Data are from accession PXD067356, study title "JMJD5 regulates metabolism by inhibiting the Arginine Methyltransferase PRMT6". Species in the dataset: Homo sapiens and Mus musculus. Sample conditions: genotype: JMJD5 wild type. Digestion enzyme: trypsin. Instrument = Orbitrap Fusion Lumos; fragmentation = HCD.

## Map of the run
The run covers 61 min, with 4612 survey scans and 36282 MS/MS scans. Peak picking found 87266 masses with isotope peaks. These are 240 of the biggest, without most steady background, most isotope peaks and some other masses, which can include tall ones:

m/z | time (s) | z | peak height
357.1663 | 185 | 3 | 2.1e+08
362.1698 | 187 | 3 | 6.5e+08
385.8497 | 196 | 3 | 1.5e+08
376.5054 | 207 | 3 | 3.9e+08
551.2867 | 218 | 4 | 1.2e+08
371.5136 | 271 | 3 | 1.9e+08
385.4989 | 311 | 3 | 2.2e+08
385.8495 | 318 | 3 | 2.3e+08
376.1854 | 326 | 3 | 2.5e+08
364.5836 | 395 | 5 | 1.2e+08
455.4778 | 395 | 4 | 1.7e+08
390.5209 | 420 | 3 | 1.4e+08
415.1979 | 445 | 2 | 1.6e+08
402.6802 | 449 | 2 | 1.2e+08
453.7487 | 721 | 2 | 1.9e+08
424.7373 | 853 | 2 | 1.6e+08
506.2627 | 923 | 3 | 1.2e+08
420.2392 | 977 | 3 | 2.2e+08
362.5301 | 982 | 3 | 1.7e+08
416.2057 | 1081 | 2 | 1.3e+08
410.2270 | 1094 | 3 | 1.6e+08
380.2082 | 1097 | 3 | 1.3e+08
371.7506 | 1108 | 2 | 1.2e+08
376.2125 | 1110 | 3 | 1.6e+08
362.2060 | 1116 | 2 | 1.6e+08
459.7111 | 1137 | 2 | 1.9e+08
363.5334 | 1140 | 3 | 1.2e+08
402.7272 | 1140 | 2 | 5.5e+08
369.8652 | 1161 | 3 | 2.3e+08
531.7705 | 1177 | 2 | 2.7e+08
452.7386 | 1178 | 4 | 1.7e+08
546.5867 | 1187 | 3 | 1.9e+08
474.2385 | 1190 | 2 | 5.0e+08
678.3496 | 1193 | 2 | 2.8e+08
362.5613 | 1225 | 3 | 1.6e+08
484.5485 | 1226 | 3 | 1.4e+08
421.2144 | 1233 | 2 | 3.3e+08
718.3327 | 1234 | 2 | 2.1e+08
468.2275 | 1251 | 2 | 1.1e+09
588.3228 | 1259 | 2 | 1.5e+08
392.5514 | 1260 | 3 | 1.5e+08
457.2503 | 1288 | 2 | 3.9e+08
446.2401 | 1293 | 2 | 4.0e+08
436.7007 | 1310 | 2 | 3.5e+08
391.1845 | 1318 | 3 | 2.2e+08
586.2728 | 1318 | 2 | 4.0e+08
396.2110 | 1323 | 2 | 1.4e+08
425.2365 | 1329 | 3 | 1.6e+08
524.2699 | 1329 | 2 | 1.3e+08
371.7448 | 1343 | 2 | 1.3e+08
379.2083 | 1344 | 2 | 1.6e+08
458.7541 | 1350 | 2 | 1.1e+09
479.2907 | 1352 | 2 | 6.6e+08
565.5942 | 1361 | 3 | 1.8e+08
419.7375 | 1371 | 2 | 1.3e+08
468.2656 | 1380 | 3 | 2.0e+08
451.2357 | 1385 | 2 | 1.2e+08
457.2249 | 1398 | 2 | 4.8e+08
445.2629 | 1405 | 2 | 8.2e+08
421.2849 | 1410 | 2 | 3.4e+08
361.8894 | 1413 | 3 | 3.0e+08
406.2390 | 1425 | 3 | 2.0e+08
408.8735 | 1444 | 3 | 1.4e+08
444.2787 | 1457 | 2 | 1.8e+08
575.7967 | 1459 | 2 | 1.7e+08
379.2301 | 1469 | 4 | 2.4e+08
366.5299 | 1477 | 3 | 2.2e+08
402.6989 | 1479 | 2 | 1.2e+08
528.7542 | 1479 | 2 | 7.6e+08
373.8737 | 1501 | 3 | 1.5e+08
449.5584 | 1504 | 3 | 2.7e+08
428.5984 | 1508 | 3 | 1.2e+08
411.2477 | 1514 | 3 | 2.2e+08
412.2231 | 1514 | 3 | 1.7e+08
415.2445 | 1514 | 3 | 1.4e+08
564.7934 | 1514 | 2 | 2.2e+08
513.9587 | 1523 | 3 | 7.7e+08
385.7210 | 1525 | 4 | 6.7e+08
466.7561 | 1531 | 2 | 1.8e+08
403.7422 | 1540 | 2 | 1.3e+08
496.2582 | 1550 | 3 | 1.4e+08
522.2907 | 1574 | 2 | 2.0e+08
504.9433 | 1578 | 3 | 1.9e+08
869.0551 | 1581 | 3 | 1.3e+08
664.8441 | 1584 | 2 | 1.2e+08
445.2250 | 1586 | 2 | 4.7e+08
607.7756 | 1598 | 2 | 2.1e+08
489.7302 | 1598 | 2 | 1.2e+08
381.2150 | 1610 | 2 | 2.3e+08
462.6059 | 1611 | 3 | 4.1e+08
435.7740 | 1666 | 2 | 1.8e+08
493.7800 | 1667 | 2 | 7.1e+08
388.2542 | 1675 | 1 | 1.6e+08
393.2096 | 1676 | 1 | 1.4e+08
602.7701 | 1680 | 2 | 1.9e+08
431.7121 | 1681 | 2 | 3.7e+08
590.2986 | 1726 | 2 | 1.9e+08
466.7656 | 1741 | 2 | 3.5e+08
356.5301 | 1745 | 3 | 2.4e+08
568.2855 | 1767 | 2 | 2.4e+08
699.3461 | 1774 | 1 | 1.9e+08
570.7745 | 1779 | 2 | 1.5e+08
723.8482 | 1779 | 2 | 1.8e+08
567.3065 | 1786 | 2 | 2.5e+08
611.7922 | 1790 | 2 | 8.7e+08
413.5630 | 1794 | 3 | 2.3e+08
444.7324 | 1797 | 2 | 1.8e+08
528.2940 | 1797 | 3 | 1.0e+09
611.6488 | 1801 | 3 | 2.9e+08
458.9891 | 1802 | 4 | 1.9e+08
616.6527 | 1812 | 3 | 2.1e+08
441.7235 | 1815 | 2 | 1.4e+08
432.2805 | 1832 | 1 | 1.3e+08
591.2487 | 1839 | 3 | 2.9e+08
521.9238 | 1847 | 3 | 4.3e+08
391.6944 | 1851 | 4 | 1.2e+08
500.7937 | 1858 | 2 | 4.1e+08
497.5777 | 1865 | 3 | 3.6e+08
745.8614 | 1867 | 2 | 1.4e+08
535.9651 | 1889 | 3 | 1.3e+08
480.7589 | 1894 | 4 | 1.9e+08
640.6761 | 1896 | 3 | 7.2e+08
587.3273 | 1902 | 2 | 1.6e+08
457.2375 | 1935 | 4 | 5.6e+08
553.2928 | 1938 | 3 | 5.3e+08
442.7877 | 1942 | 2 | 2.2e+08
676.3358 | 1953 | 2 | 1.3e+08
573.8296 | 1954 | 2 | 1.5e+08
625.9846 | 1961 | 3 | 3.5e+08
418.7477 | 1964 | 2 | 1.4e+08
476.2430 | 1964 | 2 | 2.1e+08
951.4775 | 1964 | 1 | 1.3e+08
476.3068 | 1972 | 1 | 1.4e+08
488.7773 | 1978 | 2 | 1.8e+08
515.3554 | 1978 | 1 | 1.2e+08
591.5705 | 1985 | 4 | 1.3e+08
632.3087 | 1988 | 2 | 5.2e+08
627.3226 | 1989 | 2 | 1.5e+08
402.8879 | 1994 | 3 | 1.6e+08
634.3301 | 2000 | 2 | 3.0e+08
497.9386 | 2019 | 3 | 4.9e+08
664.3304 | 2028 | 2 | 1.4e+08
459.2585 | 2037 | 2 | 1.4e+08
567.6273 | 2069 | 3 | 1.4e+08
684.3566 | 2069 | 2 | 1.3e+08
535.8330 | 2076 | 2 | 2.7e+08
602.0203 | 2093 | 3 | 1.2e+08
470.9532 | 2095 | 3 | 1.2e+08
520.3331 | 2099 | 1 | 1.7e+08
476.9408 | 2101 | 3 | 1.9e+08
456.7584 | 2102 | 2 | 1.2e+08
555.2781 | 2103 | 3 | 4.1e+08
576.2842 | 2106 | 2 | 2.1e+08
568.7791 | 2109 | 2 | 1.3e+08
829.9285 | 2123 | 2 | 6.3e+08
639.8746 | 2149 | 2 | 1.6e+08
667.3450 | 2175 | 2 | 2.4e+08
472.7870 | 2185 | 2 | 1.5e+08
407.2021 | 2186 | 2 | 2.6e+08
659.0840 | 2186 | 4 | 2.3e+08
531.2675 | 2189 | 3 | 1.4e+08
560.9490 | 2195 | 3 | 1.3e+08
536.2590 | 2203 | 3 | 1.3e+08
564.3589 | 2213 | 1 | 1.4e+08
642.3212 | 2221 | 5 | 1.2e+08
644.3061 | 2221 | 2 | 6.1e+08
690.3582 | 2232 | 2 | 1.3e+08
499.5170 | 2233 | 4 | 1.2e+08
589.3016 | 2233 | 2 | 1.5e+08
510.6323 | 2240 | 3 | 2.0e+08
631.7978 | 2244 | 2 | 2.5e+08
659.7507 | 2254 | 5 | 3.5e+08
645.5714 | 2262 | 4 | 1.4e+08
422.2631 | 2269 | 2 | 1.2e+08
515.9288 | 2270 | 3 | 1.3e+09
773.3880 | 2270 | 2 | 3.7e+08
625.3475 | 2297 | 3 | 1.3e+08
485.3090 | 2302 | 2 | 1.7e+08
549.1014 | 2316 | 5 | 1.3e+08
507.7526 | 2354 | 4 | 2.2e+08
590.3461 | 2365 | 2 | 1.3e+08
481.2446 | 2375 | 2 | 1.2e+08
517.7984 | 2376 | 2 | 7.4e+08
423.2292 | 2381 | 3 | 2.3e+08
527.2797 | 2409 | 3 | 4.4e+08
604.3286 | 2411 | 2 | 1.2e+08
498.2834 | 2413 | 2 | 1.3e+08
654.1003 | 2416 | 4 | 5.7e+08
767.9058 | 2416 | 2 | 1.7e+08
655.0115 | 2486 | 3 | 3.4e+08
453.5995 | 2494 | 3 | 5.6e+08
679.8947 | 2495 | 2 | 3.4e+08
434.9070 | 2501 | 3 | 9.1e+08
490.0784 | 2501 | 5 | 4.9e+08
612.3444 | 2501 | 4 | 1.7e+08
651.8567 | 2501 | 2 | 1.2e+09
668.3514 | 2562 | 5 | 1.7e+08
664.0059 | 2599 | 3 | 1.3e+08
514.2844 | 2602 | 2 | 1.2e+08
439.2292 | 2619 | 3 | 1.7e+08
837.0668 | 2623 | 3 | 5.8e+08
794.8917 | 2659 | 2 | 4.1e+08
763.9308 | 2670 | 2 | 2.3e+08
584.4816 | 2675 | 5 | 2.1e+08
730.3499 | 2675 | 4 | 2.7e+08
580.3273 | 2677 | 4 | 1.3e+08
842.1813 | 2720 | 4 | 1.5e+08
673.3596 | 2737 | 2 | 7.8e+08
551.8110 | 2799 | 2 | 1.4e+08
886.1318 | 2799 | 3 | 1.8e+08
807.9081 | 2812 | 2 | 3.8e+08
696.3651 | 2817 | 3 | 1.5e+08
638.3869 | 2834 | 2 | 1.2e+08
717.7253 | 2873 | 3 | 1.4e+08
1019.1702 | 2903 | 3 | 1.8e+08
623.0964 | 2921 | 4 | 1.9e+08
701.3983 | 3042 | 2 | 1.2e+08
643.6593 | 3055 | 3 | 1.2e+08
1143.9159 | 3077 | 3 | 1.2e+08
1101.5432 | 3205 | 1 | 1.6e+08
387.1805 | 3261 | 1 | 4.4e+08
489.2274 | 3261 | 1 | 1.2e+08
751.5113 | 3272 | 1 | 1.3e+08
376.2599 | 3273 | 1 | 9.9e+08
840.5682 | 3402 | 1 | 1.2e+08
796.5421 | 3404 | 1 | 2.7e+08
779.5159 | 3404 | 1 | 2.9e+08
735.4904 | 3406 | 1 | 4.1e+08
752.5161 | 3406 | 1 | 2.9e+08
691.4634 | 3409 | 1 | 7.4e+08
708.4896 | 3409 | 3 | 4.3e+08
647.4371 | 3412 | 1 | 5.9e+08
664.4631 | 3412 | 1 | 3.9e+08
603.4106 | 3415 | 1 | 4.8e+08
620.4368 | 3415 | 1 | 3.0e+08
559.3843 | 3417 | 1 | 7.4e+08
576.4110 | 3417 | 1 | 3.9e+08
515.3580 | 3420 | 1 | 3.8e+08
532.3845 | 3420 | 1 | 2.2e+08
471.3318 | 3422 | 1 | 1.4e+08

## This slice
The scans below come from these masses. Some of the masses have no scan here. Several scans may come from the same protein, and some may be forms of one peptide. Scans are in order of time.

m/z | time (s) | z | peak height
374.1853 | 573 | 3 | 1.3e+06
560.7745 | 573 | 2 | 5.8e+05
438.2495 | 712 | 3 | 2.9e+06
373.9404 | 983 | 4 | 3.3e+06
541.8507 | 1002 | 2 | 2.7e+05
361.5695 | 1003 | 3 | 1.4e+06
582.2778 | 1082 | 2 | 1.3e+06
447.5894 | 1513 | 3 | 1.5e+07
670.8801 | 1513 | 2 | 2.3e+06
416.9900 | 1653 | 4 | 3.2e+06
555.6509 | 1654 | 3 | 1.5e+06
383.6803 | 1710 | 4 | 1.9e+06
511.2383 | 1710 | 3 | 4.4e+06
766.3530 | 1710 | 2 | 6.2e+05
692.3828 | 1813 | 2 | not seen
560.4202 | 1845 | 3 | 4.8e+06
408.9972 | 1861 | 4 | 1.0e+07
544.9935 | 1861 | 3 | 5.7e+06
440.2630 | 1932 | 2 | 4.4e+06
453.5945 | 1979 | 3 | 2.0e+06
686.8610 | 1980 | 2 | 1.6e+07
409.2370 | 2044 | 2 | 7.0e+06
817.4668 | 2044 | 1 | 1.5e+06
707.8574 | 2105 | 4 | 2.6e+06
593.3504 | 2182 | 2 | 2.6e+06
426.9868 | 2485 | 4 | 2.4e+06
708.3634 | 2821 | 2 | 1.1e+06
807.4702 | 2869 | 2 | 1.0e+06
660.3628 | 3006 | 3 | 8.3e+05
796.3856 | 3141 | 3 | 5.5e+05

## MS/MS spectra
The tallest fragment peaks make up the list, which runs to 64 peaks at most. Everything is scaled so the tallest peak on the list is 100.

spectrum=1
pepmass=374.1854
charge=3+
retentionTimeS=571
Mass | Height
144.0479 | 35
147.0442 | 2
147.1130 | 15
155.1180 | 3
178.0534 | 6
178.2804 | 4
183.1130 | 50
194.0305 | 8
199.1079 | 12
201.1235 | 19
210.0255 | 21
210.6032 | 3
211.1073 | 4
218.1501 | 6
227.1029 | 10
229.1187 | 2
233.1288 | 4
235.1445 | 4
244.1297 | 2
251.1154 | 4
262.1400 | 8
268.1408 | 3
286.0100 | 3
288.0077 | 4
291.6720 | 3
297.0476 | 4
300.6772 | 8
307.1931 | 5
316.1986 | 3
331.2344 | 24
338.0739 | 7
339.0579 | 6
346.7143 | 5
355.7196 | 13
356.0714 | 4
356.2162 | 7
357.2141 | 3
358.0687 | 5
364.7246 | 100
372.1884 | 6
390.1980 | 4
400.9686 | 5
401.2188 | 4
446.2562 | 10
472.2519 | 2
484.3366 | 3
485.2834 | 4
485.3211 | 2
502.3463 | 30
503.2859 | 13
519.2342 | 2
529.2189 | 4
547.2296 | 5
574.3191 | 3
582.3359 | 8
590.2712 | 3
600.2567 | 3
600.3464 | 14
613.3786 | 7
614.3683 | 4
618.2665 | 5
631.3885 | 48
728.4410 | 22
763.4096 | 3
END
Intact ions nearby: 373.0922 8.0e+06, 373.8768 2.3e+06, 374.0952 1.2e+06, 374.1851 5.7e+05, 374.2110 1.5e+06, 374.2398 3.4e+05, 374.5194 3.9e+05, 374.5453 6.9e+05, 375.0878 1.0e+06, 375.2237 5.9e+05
Peak identities:
147.1130 → y1 +K
262.1400 → y2 +D
390.1980 → y3 +Q
503.2859 → y4 +L
574.3191 → y5 +A
547.2296 → b4
618.2665 → b5 +A
244.1297 → y2-H2O
372.1884 → y3-H2O
268.1408 → b2-H2O
529.2189 → b4-H2O
600.2567 → b5-H2O
519.2342 → a4
590.2712 → a5
Top candidate: ERC[Carbamidomethyl]TALQDK
Certainty: highly likely, 90%
Close rivals: none
Source protein: THO complex subunit 2 (THOC2, Q8NI27)

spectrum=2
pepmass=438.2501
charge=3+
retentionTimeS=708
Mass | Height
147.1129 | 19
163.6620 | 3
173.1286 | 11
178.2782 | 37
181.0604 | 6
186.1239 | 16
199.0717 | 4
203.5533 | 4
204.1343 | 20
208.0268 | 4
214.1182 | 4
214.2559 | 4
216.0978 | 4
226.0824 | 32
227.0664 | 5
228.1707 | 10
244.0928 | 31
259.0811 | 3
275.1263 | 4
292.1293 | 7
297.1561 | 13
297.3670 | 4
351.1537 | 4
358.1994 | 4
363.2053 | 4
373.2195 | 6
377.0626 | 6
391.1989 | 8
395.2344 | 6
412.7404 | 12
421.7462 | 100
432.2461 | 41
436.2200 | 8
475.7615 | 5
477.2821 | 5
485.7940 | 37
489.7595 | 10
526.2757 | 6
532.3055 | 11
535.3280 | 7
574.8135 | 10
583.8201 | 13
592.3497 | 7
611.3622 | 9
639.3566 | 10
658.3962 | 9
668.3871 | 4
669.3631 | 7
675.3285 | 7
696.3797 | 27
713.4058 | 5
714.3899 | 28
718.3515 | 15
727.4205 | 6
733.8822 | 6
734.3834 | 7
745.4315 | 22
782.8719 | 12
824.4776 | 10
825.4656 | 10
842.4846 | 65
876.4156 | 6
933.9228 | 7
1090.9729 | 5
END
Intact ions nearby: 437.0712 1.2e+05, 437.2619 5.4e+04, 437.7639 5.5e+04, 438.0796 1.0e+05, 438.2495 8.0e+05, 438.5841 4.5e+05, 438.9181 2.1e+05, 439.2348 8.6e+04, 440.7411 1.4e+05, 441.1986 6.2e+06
Peak identities:
147.1129 → y1 +K
204.1343 → y2 +G
658.3962 → y6
745.4315 → y7 +S
373.2195 → y7^2
842.4846 → y8 +P
421.7462 → y8^2
485.7940 → y9^2 +K
535.3280 → y10^2 +V
592.3497 → y11^2 +N
395.2344 → y11^3
244.0928 → b2 +EN
583.8201 → b11^2
186.1239 → y2-H2O
727.4205 → y7-H2O
824.4776 → y8-H2O
825.4656 → y8-NH3
412.7404 → y8-H2O^2
477.2821 → y9-NH3^2
226.0824 → b2-H2O
227.0664 → b2-NH3
489.7595 → b9-H2O^2
574.8135 → b11-H2O^2
216.0978 → a2
432.2461 → precursor-H2O^3
214.1182 → int NV
228.1707 → int VK
526.2757 → int PSGRQ
639.3566 → int PSGRQI
Top candidate: ENVKPSGRQIGK
Certainty: almost certain, 99%
Close rivals: none
Source protein: THO complex subunit 2 (THOC2, Q8NI27)

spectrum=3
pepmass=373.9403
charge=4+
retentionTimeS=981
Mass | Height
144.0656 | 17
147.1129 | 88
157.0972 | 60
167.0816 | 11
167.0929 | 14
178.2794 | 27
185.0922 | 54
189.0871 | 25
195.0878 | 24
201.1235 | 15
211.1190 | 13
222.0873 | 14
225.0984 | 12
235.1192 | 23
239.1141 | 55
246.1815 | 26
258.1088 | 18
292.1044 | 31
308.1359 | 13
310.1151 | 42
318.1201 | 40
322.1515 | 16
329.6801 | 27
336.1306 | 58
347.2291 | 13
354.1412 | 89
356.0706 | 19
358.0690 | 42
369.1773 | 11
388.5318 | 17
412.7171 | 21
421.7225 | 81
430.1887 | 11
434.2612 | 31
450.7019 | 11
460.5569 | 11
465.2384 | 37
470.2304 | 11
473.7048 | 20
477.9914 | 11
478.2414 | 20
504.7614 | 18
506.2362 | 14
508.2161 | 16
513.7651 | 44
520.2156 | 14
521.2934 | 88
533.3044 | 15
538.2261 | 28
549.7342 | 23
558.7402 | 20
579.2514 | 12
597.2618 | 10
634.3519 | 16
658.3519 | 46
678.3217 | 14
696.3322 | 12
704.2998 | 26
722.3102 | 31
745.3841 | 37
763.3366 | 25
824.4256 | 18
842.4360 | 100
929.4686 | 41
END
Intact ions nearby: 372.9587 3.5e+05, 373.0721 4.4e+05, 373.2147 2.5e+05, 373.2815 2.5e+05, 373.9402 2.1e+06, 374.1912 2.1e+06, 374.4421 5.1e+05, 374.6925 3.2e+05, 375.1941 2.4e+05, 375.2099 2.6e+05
Peak identities:
147.1129 → y1 +K
246.1815 → y2 +V
347.2291 → y3 +T
434.2612 → y4 +S
521.2934 → y5 +S
658.3519 → y6 +H
329.6801 → y6^2
745.3841 → y7 +S
842.4360 → y8 +P
421.7225 → y8^2
929.4686 → y9 +S
465.2384 → y9^2
513.7651 → y10^2 +P
388.5318 → y11^3 +H
460.5569 → y13^3 +DT
824.4256 → y8-H2O
412.7171 → y8-H2O^2
504.7614 → y10-H2O^2
201.1235 → a2
157.0972 → int PS-CO
167.0816 → int PS-H2O
185.0922 → int PS
189.0871 → int ST
211.1190 → int TH-CO
225.0984 → int SH
235.1192 → int HP
239.1141 → int TH
322.1515 → int HPS
336.1306 → int DTH-H2O
354.1412 → int DTH
369.1773 → int PSPS
506.2362 → int PSPSH
597.2618 → int PSHSST
Top candidate: IDTHPSPSHSSTVK
Certainty: almost certain, 99%
Close rivals: none
Source protein: THO complex subunit 2 (THOC2, Q8NI27)

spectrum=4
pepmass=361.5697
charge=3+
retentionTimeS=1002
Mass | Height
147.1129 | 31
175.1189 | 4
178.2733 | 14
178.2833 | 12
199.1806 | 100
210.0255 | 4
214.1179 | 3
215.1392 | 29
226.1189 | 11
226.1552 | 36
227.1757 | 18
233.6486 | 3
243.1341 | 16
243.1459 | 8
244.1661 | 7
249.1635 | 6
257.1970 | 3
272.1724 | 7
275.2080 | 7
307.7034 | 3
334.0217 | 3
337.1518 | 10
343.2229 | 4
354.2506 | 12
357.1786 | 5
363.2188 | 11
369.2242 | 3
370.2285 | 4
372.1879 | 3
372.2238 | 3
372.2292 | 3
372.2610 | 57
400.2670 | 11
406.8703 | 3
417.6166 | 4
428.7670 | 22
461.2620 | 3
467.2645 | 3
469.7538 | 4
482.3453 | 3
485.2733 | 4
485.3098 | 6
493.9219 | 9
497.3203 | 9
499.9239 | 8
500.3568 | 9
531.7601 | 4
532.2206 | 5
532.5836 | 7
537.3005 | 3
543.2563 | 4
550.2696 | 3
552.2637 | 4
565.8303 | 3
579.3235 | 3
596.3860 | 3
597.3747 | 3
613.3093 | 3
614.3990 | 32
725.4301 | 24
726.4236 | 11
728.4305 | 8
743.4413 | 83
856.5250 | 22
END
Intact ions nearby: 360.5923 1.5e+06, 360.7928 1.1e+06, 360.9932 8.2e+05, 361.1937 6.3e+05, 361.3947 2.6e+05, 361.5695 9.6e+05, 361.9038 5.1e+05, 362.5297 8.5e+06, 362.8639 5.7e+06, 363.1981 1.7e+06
Peak identities:
147.1129 → y1 +K
275.2080 → y2 +K
372.2610 → y3 +P
500.3568 → y4 +K
614.3990 → y5 +N
307.7034 → y5^2
743.4413 → y6 +E
372.2238 → y6^2
856.5250 → y7 +I
428.7670 → y7^2
485.3098 → y8^2 +I
227.1757 → b2 +II
257.1970 → y2-H2O
354.2506 → y3-H2O
482.3453 → y4-H2O
597.3747 → y5-NH3
725.4301 → y6-H2O
363.2188 → y6-H2O^2
199.1806 → a2
215.1392 → int IE-CO
226.1552 → int KP
243.1341 → int IE
243.1459 → int NK
357.1786 → int IEN
372.1879 → int ENK
485.2733 → int IENK
Top candidate: IIIENKPKK
Certainty: almost certain, 99%
Close rivals: none
Source protein: DNA topoisomerase 2-alpha (TOP2A, P11388)

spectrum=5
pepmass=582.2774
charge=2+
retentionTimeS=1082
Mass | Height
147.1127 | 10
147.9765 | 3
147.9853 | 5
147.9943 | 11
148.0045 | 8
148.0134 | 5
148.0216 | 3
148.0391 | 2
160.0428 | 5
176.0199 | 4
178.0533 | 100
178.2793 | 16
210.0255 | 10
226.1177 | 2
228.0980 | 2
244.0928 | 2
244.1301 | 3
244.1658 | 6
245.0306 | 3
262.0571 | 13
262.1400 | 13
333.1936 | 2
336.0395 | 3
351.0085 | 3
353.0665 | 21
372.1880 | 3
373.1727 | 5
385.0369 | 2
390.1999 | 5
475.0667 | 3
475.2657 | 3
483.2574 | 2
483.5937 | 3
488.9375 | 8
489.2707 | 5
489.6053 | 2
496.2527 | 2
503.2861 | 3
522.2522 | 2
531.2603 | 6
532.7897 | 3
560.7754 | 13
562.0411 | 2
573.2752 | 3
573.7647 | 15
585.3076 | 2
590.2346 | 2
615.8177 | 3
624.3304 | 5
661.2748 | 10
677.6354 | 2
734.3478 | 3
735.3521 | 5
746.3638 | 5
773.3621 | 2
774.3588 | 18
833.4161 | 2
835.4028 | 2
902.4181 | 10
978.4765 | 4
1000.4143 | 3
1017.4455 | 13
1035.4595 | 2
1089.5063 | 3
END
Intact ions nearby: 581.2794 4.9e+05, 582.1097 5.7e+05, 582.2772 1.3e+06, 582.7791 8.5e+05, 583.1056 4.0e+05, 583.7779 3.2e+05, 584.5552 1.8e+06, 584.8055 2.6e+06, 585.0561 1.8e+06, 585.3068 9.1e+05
Compared with scan 1, this peptide measures about 43.01 Da heavier. Shared peaks include scan 1's y1, y2, y3 and y4. Shifted by that mass: scan 1's b4 to 590.2346, b5 to 661.2748.
Peak identities:
147.1127 → y1 +K
262.1400 → y2 +D
390.1999 → y3 +Q
503.2861 → y4 +L
835.4028 → y7 +C[Carbamidomethyl]TA
496.2527 → y8^2 +R
590.2346 → b4
661.2748 → b5 +A
774.3588 → b6 +L
902.4181 → b7 +Q
1017.4455 → b8 +D
244.1301 → y2-H2O
372.1880 → y3-H2O
373.1727 → y3-NH3
1000.4143 → b8-NH3
746.3638 → a6
573.2752 → precursor-H2O^2
573.7647 → precursor-NH3^2
Top candidate: [Carbamyl]-ERC[Carbamidomethyl]TALQDK
Certainty: more likely than not, 80%
Close rivals: another sequence or form - less likely, 20%
Source protein: THO complex subunit 2 (THOC2, Q8NI27), if the peptide is right

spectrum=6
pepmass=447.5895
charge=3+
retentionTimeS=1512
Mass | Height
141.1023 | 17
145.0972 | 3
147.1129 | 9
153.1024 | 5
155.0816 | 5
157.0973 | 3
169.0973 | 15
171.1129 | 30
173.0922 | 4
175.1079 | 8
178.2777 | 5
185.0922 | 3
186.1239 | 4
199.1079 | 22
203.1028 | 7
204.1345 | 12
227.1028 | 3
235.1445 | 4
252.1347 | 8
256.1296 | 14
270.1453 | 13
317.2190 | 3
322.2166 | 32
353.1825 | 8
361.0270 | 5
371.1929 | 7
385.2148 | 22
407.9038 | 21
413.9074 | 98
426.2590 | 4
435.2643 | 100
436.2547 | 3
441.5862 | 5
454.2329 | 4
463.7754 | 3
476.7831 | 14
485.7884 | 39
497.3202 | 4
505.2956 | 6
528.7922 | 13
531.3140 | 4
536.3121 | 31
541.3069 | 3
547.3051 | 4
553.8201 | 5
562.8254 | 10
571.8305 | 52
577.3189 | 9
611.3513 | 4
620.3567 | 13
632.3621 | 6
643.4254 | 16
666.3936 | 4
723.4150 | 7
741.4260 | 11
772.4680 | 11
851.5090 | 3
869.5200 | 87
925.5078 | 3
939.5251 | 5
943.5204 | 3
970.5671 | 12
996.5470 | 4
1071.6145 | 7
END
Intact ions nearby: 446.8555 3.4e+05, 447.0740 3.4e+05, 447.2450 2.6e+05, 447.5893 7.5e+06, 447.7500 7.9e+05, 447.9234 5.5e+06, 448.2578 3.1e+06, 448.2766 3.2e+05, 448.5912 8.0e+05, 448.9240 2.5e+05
Peak identities:
147.1129 → y1 +K
204.1345 → y2 +G
317.2190 → y3 +L
643.4254 → y6 +ARV
322.2166 → y6^2
772.4680 → y7 +E
869.5200 → y8 +P
435.2643 → y8^2
970.5671 → y9 +T
485.7884 → y9^2
1071.6145 → y10 +T
536.3121 → y10^2
571.8305 → y11^2 +A
620.3567 → y12^2 +P
413.9074 → y12^3
199.1079 → b2 +TP
270.1453 → b3 +A
371.1929 → b4 +T
186.1239 → y2-H2O
851.5090 → y8-H2O
426.2590 → y8-H2O^2
476.7831 → y9-H2O^2
562.8254 → y11-H2O^2
611.3513 → y12-H2O^2
252.1347 → b3-H2O
353.1825 → b4-H2O
454.2329 → b5-H2O
171.1129 → a2
441.5862 → precursor-H2O^3
141.1023 → int PA-CO
145.0972 → int AT-CO
155.0816 → int AT-H2O
169.0973 → int PA
173.0922 → int AT
175.1079 → int TT-CO
185.0922 → int TT-H2O
203.1028 → int TT
227.1028 → int PE
666.3936 → int PEARVL
Top candidate: TPATTPEARVLGK
Certainty: almost certain, 99%
Close rivals: none
Source protein: THO complex subunit 2 (THOC2, Q8NI27)

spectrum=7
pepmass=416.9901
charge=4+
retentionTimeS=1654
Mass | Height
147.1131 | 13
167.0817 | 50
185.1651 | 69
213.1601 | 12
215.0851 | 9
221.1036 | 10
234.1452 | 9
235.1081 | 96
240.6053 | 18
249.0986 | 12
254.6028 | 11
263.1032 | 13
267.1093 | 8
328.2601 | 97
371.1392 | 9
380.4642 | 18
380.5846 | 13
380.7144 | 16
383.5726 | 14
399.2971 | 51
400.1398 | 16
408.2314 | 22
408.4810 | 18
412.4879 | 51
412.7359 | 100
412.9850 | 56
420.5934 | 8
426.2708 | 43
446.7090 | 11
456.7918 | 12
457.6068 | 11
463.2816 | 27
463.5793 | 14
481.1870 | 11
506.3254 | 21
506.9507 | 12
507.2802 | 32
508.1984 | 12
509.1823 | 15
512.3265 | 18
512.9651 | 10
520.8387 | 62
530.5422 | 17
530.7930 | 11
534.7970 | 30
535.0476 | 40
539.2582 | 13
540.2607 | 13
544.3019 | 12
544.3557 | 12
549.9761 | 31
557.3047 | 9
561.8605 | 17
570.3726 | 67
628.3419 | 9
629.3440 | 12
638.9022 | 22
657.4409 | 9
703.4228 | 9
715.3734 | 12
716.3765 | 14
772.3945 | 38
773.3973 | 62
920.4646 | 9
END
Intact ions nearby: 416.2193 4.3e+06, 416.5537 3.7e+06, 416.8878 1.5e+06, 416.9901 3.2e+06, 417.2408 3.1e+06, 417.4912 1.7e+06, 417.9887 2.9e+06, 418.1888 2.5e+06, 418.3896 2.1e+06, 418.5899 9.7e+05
Peak identities:
147.1131 → y1 +K
544.3557 → y4 +QRL
657.4409 → y5 +L
520.8387 → y8^2 +QRV
570.3726 → y9^2 +V
380.5846 → y9^3
638.9022 → y10^2 +H
426.2708 → y10^3
703.4228 → y11^2 +E
512.9651 → y12^3 +M
506.9507 → b12^3
512.3265 → y8-NH3^2
561.8605 → y9-NH3^2
371.1392 → b3-H2O
508.1984 → b4-H2O
509.1823 → b4-NH3
254.6028 → b4-H2O^2
446.7090 → b7-NH3^2
412.4879 → precursor-H2O^4
412.7359 → precursor-NH3^4
412.9850 → precursor-NH3^4 iso1
Top candidate: QMEHVQRVLQRLK
Certainty: almost certain, 99%
Close rivals: none
Source protein: THO complex subunit 2 (THOC2, Q8NI27)

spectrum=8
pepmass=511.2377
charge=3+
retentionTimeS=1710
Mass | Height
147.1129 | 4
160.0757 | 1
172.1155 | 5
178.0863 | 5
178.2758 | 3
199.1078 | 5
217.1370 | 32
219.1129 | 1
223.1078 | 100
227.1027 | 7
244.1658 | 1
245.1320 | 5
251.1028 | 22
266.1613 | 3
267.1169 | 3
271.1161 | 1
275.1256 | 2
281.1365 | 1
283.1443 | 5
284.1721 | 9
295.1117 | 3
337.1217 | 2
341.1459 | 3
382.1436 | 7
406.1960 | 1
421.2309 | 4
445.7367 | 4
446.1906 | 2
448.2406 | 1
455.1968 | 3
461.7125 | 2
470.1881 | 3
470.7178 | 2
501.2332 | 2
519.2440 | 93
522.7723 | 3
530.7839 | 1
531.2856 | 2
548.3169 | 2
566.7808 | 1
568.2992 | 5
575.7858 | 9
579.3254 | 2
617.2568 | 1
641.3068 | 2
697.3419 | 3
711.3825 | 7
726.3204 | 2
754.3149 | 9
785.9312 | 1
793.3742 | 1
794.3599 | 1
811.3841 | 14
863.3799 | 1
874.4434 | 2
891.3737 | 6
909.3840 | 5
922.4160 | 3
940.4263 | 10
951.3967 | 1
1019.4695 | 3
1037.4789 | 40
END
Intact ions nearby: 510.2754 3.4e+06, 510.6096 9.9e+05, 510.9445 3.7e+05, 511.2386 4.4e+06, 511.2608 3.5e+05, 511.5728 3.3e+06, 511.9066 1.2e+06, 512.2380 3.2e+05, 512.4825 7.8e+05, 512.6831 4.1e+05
Peak identities:
147.1129 → y1 +K
284.1721 → y2 +H
421.2309 → y3 +H
568.2992 → y4 +F
697.3419 → y5 +E
811.3841 → y6 +N
406.1960 → y6^2
940.4263 → y7 +E
470.7178 → y7^2
1037.4789 → y8 +P
519.2440 → y8^2
575.7858 → y9^2 +I
641.3068 → y10^2 +M
251.1028 → b2 +SY
382.1436 → b3 +M
266.1613 → y2-H2O
793.3742 → y6-H2O
794.3599 → y6-NH3
922.4160 → y7-H2O
461.7125 → y7-H2O^2
1019.4695 → y8-H2O
566.7808 → y9-H2O^2
223.1078 → a2
199.1078 → int PE-CO
217.1370 → int MI-CO
227.1027 → int PE
245.1320 → int MI
267.1169 → int YM-CO
275.1256 → int HH
295.1117 → int YM
341.1459 → int PEN
470.1881 → int PENE
617.2568 → int PENEF
754.3149 → int PENEFH
Top candidate: SYMIPENEFHHK
Certainty: almost certain, 99%
Close rivals: none
Source protein: THO complex subunit 2 (THOC2, Q8NI27)

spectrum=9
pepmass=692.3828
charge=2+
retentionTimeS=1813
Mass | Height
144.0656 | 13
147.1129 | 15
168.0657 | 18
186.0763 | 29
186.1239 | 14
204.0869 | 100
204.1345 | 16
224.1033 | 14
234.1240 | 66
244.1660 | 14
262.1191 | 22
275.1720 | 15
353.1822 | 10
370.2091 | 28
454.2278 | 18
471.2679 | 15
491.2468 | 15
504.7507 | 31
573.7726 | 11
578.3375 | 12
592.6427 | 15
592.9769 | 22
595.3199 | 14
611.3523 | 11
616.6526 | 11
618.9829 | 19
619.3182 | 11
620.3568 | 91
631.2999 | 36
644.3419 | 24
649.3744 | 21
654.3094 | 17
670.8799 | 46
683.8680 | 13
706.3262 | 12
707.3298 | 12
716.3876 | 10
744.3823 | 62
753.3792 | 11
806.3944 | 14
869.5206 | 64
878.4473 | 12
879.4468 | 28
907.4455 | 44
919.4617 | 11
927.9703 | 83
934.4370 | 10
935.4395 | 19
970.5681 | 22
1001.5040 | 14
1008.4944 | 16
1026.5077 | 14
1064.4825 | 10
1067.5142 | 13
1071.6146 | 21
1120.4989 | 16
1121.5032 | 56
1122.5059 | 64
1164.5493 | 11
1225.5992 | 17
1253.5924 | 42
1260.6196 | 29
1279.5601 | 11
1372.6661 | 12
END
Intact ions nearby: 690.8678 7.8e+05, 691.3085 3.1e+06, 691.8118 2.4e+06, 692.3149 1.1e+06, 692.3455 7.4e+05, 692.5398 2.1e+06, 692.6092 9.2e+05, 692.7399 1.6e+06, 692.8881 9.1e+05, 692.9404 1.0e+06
Compared with scan 6, the neutral mass is about 43.00 Da heavier. The peaks in common include scan 6's y1, y2, y8, y9, y10 and y12^2.
Peak identities:
147.1129 → y1 +K
204.1345 → y2 +G
869.5206 → y8
970.5681 → y9 +T
1071.6146 → y10 +T
620.3568 → y12^2 +PA
186.1239 → y2-H2O
611.3523 → y12-H2O^2
224.1033 → b2-H2O
683.8680 → precursor-NH3^2
Top candidate: [Carbamyl]-TPATTPEARVLGK
Certainty: highly likely, 90%
Close rivals: none
Source protein: THO complex subunit 2 (THOC2, Q8NI27)

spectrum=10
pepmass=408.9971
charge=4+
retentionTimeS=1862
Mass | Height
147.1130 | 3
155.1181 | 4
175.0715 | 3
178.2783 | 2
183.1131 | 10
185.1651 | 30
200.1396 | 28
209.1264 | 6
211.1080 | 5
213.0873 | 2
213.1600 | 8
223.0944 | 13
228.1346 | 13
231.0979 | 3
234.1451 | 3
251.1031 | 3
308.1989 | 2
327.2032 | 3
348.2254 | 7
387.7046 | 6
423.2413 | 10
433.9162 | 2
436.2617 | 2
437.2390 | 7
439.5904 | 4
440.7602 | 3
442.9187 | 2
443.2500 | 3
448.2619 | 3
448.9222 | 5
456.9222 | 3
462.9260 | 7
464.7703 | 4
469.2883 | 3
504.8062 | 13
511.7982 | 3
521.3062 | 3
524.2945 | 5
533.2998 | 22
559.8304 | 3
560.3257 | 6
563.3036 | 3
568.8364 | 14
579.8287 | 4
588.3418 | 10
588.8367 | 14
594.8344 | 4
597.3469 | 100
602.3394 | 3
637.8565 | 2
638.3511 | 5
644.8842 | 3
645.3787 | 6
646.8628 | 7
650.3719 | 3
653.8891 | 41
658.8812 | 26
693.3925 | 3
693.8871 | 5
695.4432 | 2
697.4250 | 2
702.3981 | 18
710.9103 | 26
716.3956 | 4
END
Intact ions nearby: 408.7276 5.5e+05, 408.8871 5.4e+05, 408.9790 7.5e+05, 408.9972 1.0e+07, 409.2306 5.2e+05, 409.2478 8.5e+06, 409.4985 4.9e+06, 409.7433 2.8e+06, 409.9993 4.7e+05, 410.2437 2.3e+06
Peak identities:
147.1130 → y1 +K
695.4432 → y5
348.2254 → y5^2
469.2883 → y7^2 +LE
504.8062 → y8^2 +A
568.8364 → y9^2 +Q
597.3469 → y10^2 +G
653.8891 → y11^2 +L
436.2617 → y11^3
710.9103 → y12^2 +N
213.1600 → b2 +VL
327.2032 → b3 +N
559.8304 → y9-H2O^2
560.3257 → y9-NH3^2
588.3418 → y10-H2O^2
588.8367 → y10-NH3^2
644.8842 → y11-H2O^2
645.3787 → y11-NH3^2
702.3981 → y12-NH3^2
185.1651 → a2
200.1396 → int LN-CO
228.1346 → int LN
Top candidate: VLNLGQALERRVHK
Certainty: almost certain, 99%
Close rivals: none
Source protein: THO complex subunit 2 (THOC2, Q8NI27)

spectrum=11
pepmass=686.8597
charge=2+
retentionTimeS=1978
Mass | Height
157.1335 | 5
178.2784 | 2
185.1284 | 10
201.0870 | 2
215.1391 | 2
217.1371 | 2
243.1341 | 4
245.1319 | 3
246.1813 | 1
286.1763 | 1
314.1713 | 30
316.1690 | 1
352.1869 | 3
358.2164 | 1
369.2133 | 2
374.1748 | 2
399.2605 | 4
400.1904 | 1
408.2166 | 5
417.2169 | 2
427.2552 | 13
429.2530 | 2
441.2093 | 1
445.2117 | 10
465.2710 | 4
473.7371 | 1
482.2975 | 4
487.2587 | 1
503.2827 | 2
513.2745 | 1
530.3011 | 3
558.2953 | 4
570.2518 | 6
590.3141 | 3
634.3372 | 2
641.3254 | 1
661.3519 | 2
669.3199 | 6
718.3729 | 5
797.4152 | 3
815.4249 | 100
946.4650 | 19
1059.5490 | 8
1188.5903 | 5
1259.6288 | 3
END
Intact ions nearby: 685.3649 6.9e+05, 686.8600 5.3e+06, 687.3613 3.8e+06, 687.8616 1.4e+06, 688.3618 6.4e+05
Peak identities:
246.1813 → y2 +VK
503.2827 → y5 +GAE
590.3141 → y6 +S
661.3519 → y7 +A
718.3729 → y8 +G
815.4249 → y9 +P
408.2166 → y9^2
946.4650 → y10 +M
473.7371 → y10^2
1059.5490 → y11 +L
1188.5903 → y12 +E
1259.6288 → y13 +A
185.1284 → b2 +IA
314.1713 → b3 +E
427.2552 → b4 +L
558.2953 → b5 +M
797.4152 → y9-H2O
157.1335 → a2
286.1763 → a3
399.2605 → a4
530.3011 → a5
201.0870 → int AE
215.1391 → int EL-CO
217.1371 → int LM-CO
243.1341 → int EL
245.1319 → int LM
374.1748 → int ELM
441.2093 → int PGASGA
445.2117 → int AELM
Top candidate: IAELMPGASGAEVK
Certainty: almost certain, 99%
Close rivals: none
Source protein: 26S proteasome regulatory subunit 8 (PSMC5, P62195)

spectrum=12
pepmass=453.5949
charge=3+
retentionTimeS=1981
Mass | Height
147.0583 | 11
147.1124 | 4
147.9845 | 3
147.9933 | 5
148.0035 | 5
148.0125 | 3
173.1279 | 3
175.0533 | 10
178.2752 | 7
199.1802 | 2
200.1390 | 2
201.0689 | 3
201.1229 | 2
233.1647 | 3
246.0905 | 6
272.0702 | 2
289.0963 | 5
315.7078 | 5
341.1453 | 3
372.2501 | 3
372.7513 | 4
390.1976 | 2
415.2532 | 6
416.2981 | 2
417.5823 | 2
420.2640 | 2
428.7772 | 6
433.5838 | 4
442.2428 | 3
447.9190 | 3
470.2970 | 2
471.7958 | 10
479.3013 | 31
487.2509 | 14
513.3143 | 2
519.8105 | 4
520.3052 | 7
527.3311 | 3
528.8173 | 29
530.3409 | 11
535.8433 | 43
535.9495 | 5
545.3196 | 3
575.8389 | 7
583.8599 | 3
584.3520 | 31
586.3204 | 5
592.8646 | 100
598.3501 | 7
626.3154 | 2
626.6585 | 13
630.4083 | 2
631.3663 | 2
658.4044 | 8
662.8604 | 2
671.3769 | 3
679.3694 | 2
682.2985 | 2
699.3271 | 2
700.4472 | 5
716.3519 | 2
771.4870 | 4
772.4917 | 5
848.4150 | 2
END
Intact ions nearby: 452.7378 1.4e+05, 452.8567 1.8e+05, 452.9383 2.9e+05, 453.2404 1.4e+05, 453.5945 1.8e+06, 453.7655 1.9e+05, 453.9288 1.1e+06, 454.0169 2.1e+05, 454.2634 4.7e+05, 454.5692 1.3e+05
Peak identities:
147.1124 → y1 +K
416.2981 → y3 +LR
530.3409 → y4 +N
700.4472 → y6 +GI
428.7772 → y7^2 +R
479.3013 → y8^2 +T
535.8433 → y9^2 +L
592.8646 → y10^2 +N
175.0533 → b1 +[Carbamyl]-M
289.0963 → b2 +N
716.3519 → b6
200.1390 → y3-NH3^2
513.3143 → y4-NH3
420.2640 → y7-NH3^2
470.2970 → y8-H2O^2
527.3311 → y9-NH3^2
583.8599 → y10-H2O^2
584.3520 → y10-NH3^2
272.0702 → b2-NH3
699.3271 → b6-NH3
147.0583 → a1
447.9190 → precursor-NH3^3
Top candidate: [Carbamyl]-MNLTRGINLRK
Certainty: highly likely, 90%
Close rivals: none
Source protein: 26S proteasome regulatory subunit 8 (PSMC5, P62195)

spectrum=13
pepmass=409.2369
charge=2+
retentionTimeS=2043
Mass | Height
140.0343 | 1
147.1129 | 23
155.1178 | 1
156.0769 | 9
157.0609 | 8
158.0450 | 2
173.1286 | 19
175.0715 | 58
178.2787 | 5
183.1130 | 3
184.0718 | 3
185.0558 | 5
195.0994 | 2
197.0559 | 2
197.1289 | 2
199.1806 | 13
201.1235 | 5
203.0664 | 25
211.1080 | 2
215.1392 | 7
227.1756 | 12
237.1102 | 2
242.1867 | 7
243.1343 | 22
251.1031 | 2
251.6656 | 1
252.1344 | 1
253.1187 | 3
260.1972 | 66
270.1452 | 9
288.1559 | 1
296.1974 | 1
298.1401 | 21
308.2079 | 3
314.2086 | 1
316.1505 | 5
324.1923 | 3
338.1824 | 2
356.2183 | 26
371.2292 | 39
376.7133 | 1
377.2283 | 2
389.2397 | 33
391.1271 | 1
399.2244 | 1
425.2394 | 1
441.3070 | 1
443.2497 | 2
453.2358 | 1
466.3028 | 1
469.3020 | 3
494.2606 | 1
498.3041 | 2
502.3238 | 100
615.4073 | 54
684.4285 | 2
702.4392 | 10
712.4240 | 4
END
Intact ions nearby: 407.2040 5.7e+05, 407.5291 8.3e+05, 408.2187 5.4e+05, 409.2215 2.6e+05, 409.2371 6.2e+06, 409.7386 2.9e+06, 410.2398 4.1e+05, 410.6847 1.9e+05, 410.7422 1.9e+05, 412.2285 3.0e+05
Peak identities:
147.1129 → y1 +K
260.1972 → y2 +L
389.2397 → y3 +E
502.3238 → y4 +I
251.6656 → y4^2
615.4073 → y5 +L
308.2079 → y5^2
702.4392 → y6 +S
203.0664 → b2 +DS
316.1505 → b3 +L
242.1867 → y2-H2O
371.2292 → y3-H2O
684.4285 → y6-H2O
185.0558 → b2-H2O
298.1401 → b3-H2O
175.0715 → a2
288.1559 → a3
173.1286 → int SL-CO
183.1130 → int SL-H2O
199.1806 → int LI-CO
201.1235 → int SL
215.1392 → int IE-CO
227.1756 → int LI
243.1343 → int IE
296.1974 → int SLI-H2O
314.2086 → int SLI
356.2183 → int LIE
443.2497 → int SLIE
469.3020 → int LIEL
Top candidate: DSLIELK
Certainty: almost certain, 99%
Close rivals: none
Source protein: THO complex subunit 2 (THOC2, Q8NI27)

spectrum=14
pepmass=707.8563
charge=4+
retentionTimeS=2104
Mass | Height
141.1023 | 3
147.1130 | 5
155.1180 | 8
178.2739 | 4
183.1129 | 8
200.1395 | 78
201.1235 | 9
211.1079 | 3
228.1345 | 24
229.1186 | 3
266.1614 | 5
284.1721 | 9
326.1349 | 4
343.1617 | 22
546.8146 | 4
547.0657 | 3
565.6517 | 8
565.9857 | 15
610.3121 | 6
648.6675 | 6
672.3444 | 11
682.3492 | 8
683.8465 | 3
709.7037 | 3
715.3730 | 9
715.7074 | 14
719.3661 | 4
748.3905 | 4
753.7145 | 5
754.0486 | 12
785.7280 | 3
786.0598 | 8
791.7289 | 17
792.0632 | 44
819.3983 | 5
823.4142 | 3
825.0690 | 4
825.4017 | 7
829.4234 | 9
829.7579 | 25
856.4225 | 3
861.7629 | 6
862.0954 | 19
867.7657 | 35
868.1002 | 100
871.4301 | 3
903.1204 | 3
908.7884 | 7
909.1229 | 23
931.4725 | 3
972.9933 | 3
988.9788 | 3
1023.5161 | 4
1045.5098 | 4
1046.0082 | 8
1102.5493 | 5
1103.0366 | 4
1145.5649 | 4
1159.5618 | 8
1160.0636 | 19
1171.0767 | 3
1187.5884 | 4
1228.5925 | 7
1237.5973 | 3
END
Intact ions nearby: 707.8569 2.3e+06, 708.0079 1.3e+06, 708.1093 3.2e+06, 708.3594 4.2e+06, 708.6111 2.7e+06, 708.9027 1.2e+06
Peak identities:
147.1130 → y1 +K
284.1721 → y2 +H
648.6675 → y16^3
682.3492 → y17^3 +T
715.3730 → y18^3 +V
753.7145 → y19^3 +D
791.7289 → y20^3 +N
829.4234 → y21^3 +I
867.7657 → y22^3 +D
228.1345 → b2 +NI
343.1617 → b3 +D
266.1614 → y2-H2O
211.1079 → b2-NH3
326.1349 → b3-NH3
200.1395 → a2
715.7074 → y18^3 iso1
792.0632 → y20^3 iso1
868.1002 → y22^3 iso1
Top candidate: NIDINDVTPNC[Carbamidomethyl]RVALRNDSYTLHK
Certainty: highly likely, 90%
Close rivals: none
Source protein: 26S proteasome regulatory subunit 8 (PSMC5, P62195)

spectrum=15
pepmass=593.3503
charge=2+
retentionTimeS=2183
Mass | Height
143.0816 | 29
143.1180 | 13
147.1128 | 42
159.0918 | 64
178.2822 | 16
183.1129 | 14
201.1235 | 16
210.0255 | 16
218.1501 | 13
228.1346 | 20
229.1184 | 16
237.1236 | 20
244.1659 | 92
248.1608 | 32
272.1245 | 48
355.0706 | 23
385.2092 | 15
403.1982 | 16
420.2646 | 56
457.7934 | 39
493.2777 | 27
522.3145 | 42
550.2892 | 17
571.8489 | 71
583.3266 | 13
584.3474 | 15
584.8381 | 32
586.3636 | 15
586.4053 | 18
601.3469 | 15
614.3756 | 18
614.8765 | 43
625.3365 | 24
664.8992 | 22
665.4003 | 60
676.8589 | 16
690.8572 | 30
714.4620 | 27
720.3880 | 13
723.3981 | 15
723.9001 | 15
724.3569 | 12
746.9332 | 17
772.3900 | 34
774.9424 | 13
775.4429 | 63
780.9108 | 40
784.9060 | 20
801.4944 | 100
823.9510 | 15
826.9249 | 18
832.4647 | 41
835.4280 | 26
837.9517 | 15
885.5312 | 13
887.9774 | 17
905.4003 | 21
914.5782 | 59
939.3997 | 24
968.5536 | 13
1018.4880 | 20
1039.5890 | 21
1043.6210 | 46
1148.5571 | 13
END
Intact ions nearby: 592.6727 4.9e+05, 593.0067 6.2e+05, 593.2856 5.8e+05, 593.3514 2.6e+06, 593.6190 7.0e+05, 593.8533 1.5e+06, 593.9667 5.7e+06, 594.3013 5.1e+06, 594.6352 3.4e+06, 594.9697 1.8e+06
Peak identities:
147.1128 → y1 +K
218.1501 → y2 +A
586.4053 → y5 +LRV
714.4620 → y6 +Q
801.4944 → y7 +S
914.5782 → y8 +L
457.7934 → y8^2
1043.6210 → y9 +E
522.3145 → y9^2
143.0816 → b1 +[Carbamyl]-V
272.1245 → b2 +E
385.2092 → b3 +L
968.5536 → b8
1039.5890 → b9 +A
201.1235 → y2-NH3
584.3474 → precursor-H2O^2
584.8381 → precursor-NH3^2
Top candidate: [Carbamyl]-VELSQLRVAK
Certainty: more likely than not, 80%
Close rivals: another sequence or form - less likely, 20%
Source protein: Large ribosomal subunit protein uL29 (RPL35, P42766), if the peptide is right

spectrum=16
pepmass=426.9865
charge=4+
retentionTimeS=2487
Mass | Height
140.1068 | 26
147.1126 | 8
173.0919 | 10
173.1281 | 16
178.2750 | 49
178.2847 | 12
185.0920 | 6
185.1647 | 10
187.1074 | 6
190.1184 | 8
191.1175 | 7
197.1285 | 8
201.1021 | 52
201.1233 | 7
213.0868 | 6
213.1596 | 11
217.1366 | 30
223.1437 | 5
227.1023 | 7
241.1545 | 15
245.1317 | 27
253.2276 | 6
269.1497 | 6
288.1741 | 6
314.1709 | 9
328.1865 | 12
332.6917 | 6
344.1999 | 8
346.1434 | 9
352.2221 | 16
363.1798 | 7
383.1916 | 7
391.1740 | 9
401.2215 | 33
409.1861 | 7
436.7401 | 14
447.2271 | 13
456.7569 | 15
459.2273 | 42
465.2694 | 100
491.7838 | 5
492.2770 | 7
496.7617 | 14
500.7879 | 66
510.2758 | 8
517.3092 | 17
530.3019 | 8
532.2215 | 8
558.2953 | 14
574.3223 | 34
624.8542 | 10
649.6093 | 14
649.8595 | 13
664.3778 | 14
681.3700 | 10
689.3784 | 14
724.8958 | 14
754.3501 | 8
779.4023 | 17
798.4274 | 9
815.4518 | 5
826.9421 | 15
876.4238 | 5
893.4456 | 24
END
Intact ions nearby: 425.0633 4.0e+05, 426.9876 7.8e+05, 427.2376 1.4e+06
Peak identities:
147.1126 → y1 +K
352.2221 → y5^2
465.2694 → y7^2 +PE
500.7879 → y8^2 +A
574.3223 → y9^2 +F
681.3700 → y11^2 +DV
245.1317 → b2 +ML
344.1999 → b3 +V
459.2273 → b4 +D
558.2953 → b5 +V
815.4518 → y6-NH3
456.7569 → y7-NH3^2
491.7838 → y8-H2O^2
492.2770 → y8-NH3^2
217.1366 → a2
530.3019 → a5
314.1709 → int VDV
328.1865 → int LVD
Top candidate: MLVDVFAPEFRRPK
Certainty: almost certain, 99%
Close rivals: none
Source protein: WASH complex subunit 4 (WASHC4, Q2M389)

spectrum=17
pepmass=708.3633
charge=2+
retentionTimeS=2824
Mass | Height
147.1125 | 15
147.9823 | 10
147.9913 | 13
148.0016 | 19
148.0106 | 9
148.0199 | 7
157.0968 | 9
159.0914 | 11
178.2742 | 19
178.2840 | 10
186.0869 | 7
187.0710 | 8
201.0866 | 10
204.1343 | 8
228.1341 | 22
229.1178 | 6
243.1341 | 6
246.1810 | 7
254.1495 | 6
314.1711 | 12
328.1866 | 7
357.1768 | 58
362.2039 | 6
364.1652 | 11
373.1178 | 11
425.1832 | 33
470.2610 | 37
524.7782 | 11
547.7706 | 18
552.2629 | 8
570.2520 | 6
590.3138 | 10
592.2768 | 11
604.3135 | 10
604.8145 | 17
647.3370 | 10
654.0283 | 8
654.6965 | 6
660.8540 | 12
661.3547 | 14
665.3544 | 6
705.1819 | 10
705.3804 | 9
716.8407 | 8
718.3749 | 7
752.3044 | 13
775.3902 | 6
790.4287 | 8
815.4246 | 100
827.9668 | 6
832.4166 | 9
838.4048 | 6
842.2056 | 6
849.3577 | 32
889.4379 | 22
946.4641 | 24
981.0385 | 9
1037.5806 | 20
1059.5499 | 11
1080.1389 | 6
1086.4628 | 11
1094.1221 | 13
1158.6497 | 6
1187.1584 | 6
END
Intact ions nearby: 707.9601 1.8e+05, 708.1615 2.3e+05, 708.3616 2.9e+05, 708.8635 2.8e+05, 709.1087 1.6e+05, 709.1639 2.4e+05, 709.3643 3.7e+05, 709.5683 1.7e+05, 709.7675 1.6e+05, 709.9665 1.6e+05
Compared with scan 11, the neutral mass is about 43.01 Da heavier. Recurring here: scan 11's y2, y6, y7, y8, y9, y10 and y11. Moved by the same mass: that scan's b2 to 228.1341, b3 to 357.1768, b4 to 470.2610.
Peak identities:
147.1125 → y1 +K
246.1810 → y2 +V
590.3138 → y6
661.3547 → y7 +A
718.3749 → y8 +G
815.4246 → y9 +P
946.4641 → y10 +M
1059.5499 → y11 +L
157.0968 → b1 +[Carbamyl]-I
228.1341 → b2 +A
357.1768 → b3 +E
470.2610 → b4 +L
314.1711 → int AEL
Top candidate: [Carbamyl]-IAELMPGASGAEVK
Certainty: highly likely, 90%
Close rivals: none
Source protein: 26S proteasome regulatory subunit 8 (PSMC5, P62195)

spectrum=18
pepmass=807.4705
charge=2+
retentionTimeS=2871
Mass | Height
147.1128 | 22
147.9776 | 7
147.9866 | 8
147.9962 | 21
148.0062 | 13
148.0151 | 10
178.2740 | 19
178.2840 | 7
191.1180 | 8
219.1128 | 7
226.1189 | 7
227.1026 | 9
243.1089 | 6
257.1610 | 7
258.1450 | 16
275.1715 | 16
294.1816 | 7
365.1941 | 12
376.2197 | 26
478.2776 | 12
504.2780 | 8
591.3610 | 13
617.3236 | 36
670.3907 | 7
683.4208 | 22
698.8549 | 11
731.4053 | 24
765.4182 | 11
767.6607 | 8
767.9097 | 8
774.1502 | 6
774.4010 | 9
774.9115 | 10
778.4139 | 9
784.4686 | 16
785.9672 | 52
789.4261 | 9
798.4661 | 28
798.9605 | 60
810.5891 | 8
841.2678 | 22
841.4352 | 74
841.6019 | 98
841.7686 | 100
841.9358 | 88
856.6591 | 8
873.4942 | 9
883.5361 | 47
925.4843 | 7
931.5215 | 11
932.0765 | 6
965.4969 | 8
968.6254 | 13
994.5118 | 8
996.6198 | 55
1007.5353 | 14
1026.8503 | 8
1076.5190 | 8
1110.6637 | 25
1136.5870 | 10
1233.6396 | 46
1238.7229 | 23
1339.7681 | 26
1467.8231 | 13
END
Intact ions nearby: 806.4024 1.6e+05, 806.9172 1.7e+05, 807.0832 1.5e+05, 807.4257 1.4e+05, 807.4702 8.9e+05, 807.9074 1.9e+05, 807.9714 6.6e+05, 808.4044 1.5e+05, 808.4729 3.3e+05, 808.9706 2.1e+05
Peak identities:
147.1128 → y1 +K
275.1715 → y2 +Q
376.2197 → y3 +T
504.2780 → y4 +Q
731.4053 → y6 +IN
931.5215 → y8 +TV
683.4208 → b6
784.4686 → b7 +T
883.5361 → b8 +V
996.6198 → b9 +I
1110.6637 → b10 +N
1238.7229 → b11 +Q
1339.7681 → b12 +T
670.3907 → b12^2
1467.8231 → b13 +Q
257.1610 → y2-H2O
258.1450 → y2-NH3
226.1189 → b2-H2O
968.6254 → a9
798.4661 → precursor-H2O^2
798.9605 → precursor-NH3^2
Top candidate: [Carbamyl]-SIARVLTVINQTQK
Certainty: more likely than not, 75%
Close rivals: another sequence or form - less likely, 25%
Source protein: Large ribosomal subunit protein uL29 (RPL35, P42766), if the peptide is right

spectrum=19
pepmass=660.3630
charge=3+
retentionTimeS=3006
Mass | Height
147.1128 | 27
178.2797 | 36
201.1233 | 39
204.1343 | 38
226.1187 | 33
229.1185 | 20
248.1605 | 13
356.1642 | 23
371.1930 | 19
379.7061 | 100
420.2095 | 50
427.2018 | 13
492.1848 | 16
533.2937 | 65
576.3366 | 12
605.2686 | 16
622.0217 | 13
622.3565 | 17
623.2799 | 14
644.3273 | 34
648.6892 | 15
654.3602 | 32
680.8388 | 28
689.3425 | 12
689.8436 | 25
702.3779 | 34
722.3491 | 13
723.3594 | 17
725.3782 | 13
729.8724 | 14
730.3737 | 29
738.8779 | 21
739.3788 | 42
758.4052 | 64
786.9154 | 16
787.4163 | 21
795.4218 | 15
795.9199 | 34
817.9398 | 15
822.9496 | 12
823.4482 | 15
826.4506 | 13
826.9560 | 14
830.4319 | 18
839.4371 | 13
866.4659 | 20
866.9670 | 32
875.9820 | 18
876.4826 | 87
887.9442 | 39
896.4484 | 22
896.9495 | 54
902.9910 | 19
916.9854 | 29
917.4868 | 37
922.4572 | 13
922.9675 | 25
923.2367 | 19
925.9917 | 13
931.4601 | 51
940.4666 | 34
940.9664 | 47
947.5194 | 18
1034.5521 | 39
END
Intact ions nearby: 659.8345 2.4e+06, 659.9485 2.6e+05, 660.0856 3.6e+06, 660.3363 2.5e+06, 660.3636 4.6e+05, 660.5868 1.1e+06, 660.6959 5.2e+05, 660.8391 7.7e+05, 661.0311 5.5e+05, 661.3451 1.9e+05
Peak identities:
147.1128 → y1 +K
248.1605 → y2 +T
576.3366 → y6
826.4506 → y15^2
875.9820 → y16^2 +V
622.0217 → y17^3 +I
229.1185 → b2 +DI
702.3779 → b12^2
822.9496 → b15^2 +IAG
866.4659 → b16^2 +S
916.9854 → b17^2 +T
725.3782 → y13-H2O^2
817.9398 → y15-NH3^2
201.1233 → a2
654.3602 → precursor-H2O^3
622.3565 → y17^3 iso1
823.4482 → b15^2 iso1
826.9560 → y15^2 iso1
866.9670 → b16^2 iso1
917.4868 → b17^2 iso1
Top candidate: DIVALMVRRAYDIAGSTK
Certainty: highly likely, 90%
Close rivals: none
Source protein: DNA topoisomerase 2-alpha (TOP2A, P11388)
Apparently also in the isolation window: EQDHLVEEVARAVLSDSPQLSEGK/4 at m/z 659.83, with y2 204.1343, y4 420.2095, y5 533.2937, b5 623.2799, b6 722.3491, y7 758.4052

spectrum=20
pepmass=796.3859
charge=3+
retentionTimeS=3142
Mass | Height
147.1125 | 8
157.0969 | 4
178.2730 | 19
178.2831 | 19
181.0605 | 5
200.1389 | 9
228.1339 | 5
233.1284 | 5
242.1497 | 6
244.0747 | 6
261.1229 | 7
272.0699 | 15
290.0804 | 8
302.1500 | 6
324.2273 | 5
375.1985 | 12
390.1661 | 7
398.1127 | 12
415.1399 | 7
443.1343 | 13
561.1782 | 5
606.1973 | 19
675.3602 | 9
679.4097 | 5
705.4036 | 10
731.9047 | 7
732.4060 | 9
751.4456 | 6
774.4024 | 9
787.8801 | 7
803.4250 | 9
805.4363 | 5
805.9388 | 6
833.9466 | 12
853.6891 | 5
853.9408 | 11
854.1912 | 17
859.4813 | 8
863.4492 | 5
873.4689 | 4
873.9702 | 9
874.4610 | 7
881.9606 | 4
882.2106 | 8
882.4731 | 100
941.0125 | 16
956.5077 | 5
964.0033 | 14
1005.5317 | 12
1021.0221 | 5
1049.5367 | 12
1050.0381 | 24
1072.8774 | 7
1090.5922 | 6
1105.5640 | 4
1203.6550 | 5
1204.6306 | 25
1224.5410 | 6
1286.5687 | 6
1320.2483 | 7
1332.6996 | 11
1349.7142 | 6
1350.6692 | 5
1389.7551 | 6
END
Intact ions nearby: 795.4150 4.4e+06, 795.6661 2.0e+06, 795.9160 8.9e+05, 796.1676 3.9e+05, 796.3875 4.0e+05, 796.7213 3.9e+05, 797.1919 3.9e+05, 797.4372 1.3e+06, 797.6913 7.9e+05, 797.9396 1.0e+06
Peak identities:
147.1125 → y1 +K
375.1985 → y4 +GGN
1349.7142 → y13
675.3602 → y13^2
731.9047 → y14^2 +L
805.4363 → y15^2 +F
833.9466 → y16^2 +G
882.4731 → y17^2 +P
964.0033 → y18^2 +Y
1021.0221 → y19^2 +N
1049.5367 → y20^2 +G
290.0804 → b2 +EC[Carbamidomethyl]
873.4689 → y17-H2O^2
272.0699 → b2-H2O
443.1343 → b4-H2O
606.1973 → b5-H2O
233.1284 → int YP-CO
261.1229 → int YP
302.1500 → int PGF
732.4060 → y14^2 iso1
805.9388 → y15^2 iso1
1050.0381 → y20^2 iso1
Top candidate: EC[Carbamidomethyl]GNYPGFLTILRATGFDGGNK
Certainty: highly likely, 90%
Close rivals: none
Source protein: THO complex subunit 2 (THOC2, Q8NI27)

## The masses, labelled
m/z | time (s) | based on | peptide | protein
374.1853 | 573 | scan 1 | ERC[Carbamidomethyl]TALQDK | THOC2
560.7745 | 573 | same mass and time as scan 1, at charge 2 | ERC[Carbamidomethyl]TALQDK | THOC2
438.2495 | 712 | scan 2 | ENVKPSGRQIGK | THOC2
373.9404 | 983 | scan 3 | IDTHPSPSHSSTVK | THOC2
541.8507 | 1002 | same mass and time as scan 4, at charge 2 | IIIENKPKK | TOP2A
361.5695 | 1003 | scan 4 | IIIENKPKK | TOP2A
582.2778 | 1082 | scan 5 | [Carbamyl]-ERC[Carbamidomethyl]TALQDK (uncertain) | THOC2, if the peptide is right
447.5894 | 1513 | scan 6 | TPATTPEARVLGK | THOC2
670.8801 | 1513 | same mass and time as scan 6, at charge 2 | TPATTPEARVLGK | THOC2
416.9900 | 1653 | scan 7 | QMEHVQRVLQRLK | THOC2
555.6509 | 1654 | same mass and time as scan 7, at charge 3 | QMEHVQRVLQRLK | THOC2
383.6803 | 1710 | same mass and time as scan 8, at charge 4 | SYMIPENEFHHK | THOC2
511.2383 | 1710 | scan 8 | SYMIPENEFHHK | THOC2
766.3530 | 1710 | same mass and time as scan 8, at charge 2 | SYMIPENEFHHK | THOC2
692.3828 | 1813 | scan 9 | [Carbamyl]-TPATTPEARVLGK | THOC2
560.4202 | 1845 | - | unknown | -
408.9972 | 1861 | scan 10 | VLNLGQALERRVHK | THOC2
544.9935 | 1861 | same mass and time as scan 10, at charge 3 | VLNLGQALERRVHK | THOC2
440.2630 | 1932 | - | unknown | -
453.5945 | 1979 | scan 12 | [Carbamyl]-MNLTRGINLRK | PSMC5
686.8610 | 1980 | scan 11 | IAELMPGASGAEVK | PSMC5
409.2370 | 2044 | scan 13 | DSLIELK | THOC2
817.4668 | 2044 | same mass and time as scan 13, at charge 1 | DSLIELK | THOC2
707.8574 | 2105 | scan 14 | NIDINDVTPNC[Carbamidomethyl]RVALRNDSYTLHK | PSMC5
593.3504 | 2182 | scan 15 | [Carbamyl]-VELSQLRVAK (uncertain) | RPL35, if the peptide is right
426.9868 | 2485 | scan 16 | MLVDVFAPEFRRPK | WASHC4
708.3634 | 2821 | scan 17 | [Carbamyl]-IAELMPGASGAEVK | PSMC5
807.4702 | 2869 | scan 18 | [Carbamyl]-SIARVLTVINQTQK (uncertain) | RPL35, if the peptide is right
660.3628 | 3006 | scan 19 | DIVALMVRRAYDIAGSTK | TOP2A
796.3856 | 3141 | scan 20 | EC[Carbamidomethyl]GNYPGFLTILRATGFDGGNK | THOC2

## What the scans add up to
- Scans 1, 2, 3, 6, 7, 8, 9, 10, 13 and 20: 9 peptides of THO complex subunit 2 (THOC2, Q8NI27). These scans cover residues 559-570, 929-937, 945-957, 1063-1084, 1137-1150, 1178-1189, 1285-1297 and 1412-1432 of its 1593 residues. Scan 5 may belong here too.
- Scans 4 and 19: 2 peptides of DNA topoisomerase 2-alpha (TOP2A, P11388). These scans cover residues 234-251 and 1063-1071 of its 1531 residues.
- Scans 11, 12, 14 and 17: 3 peptides of 26S proteasome regulatory subunit 8 (PSMC5, P62195). These scans cover residues 102-125 and 336-360 of its 406 residues.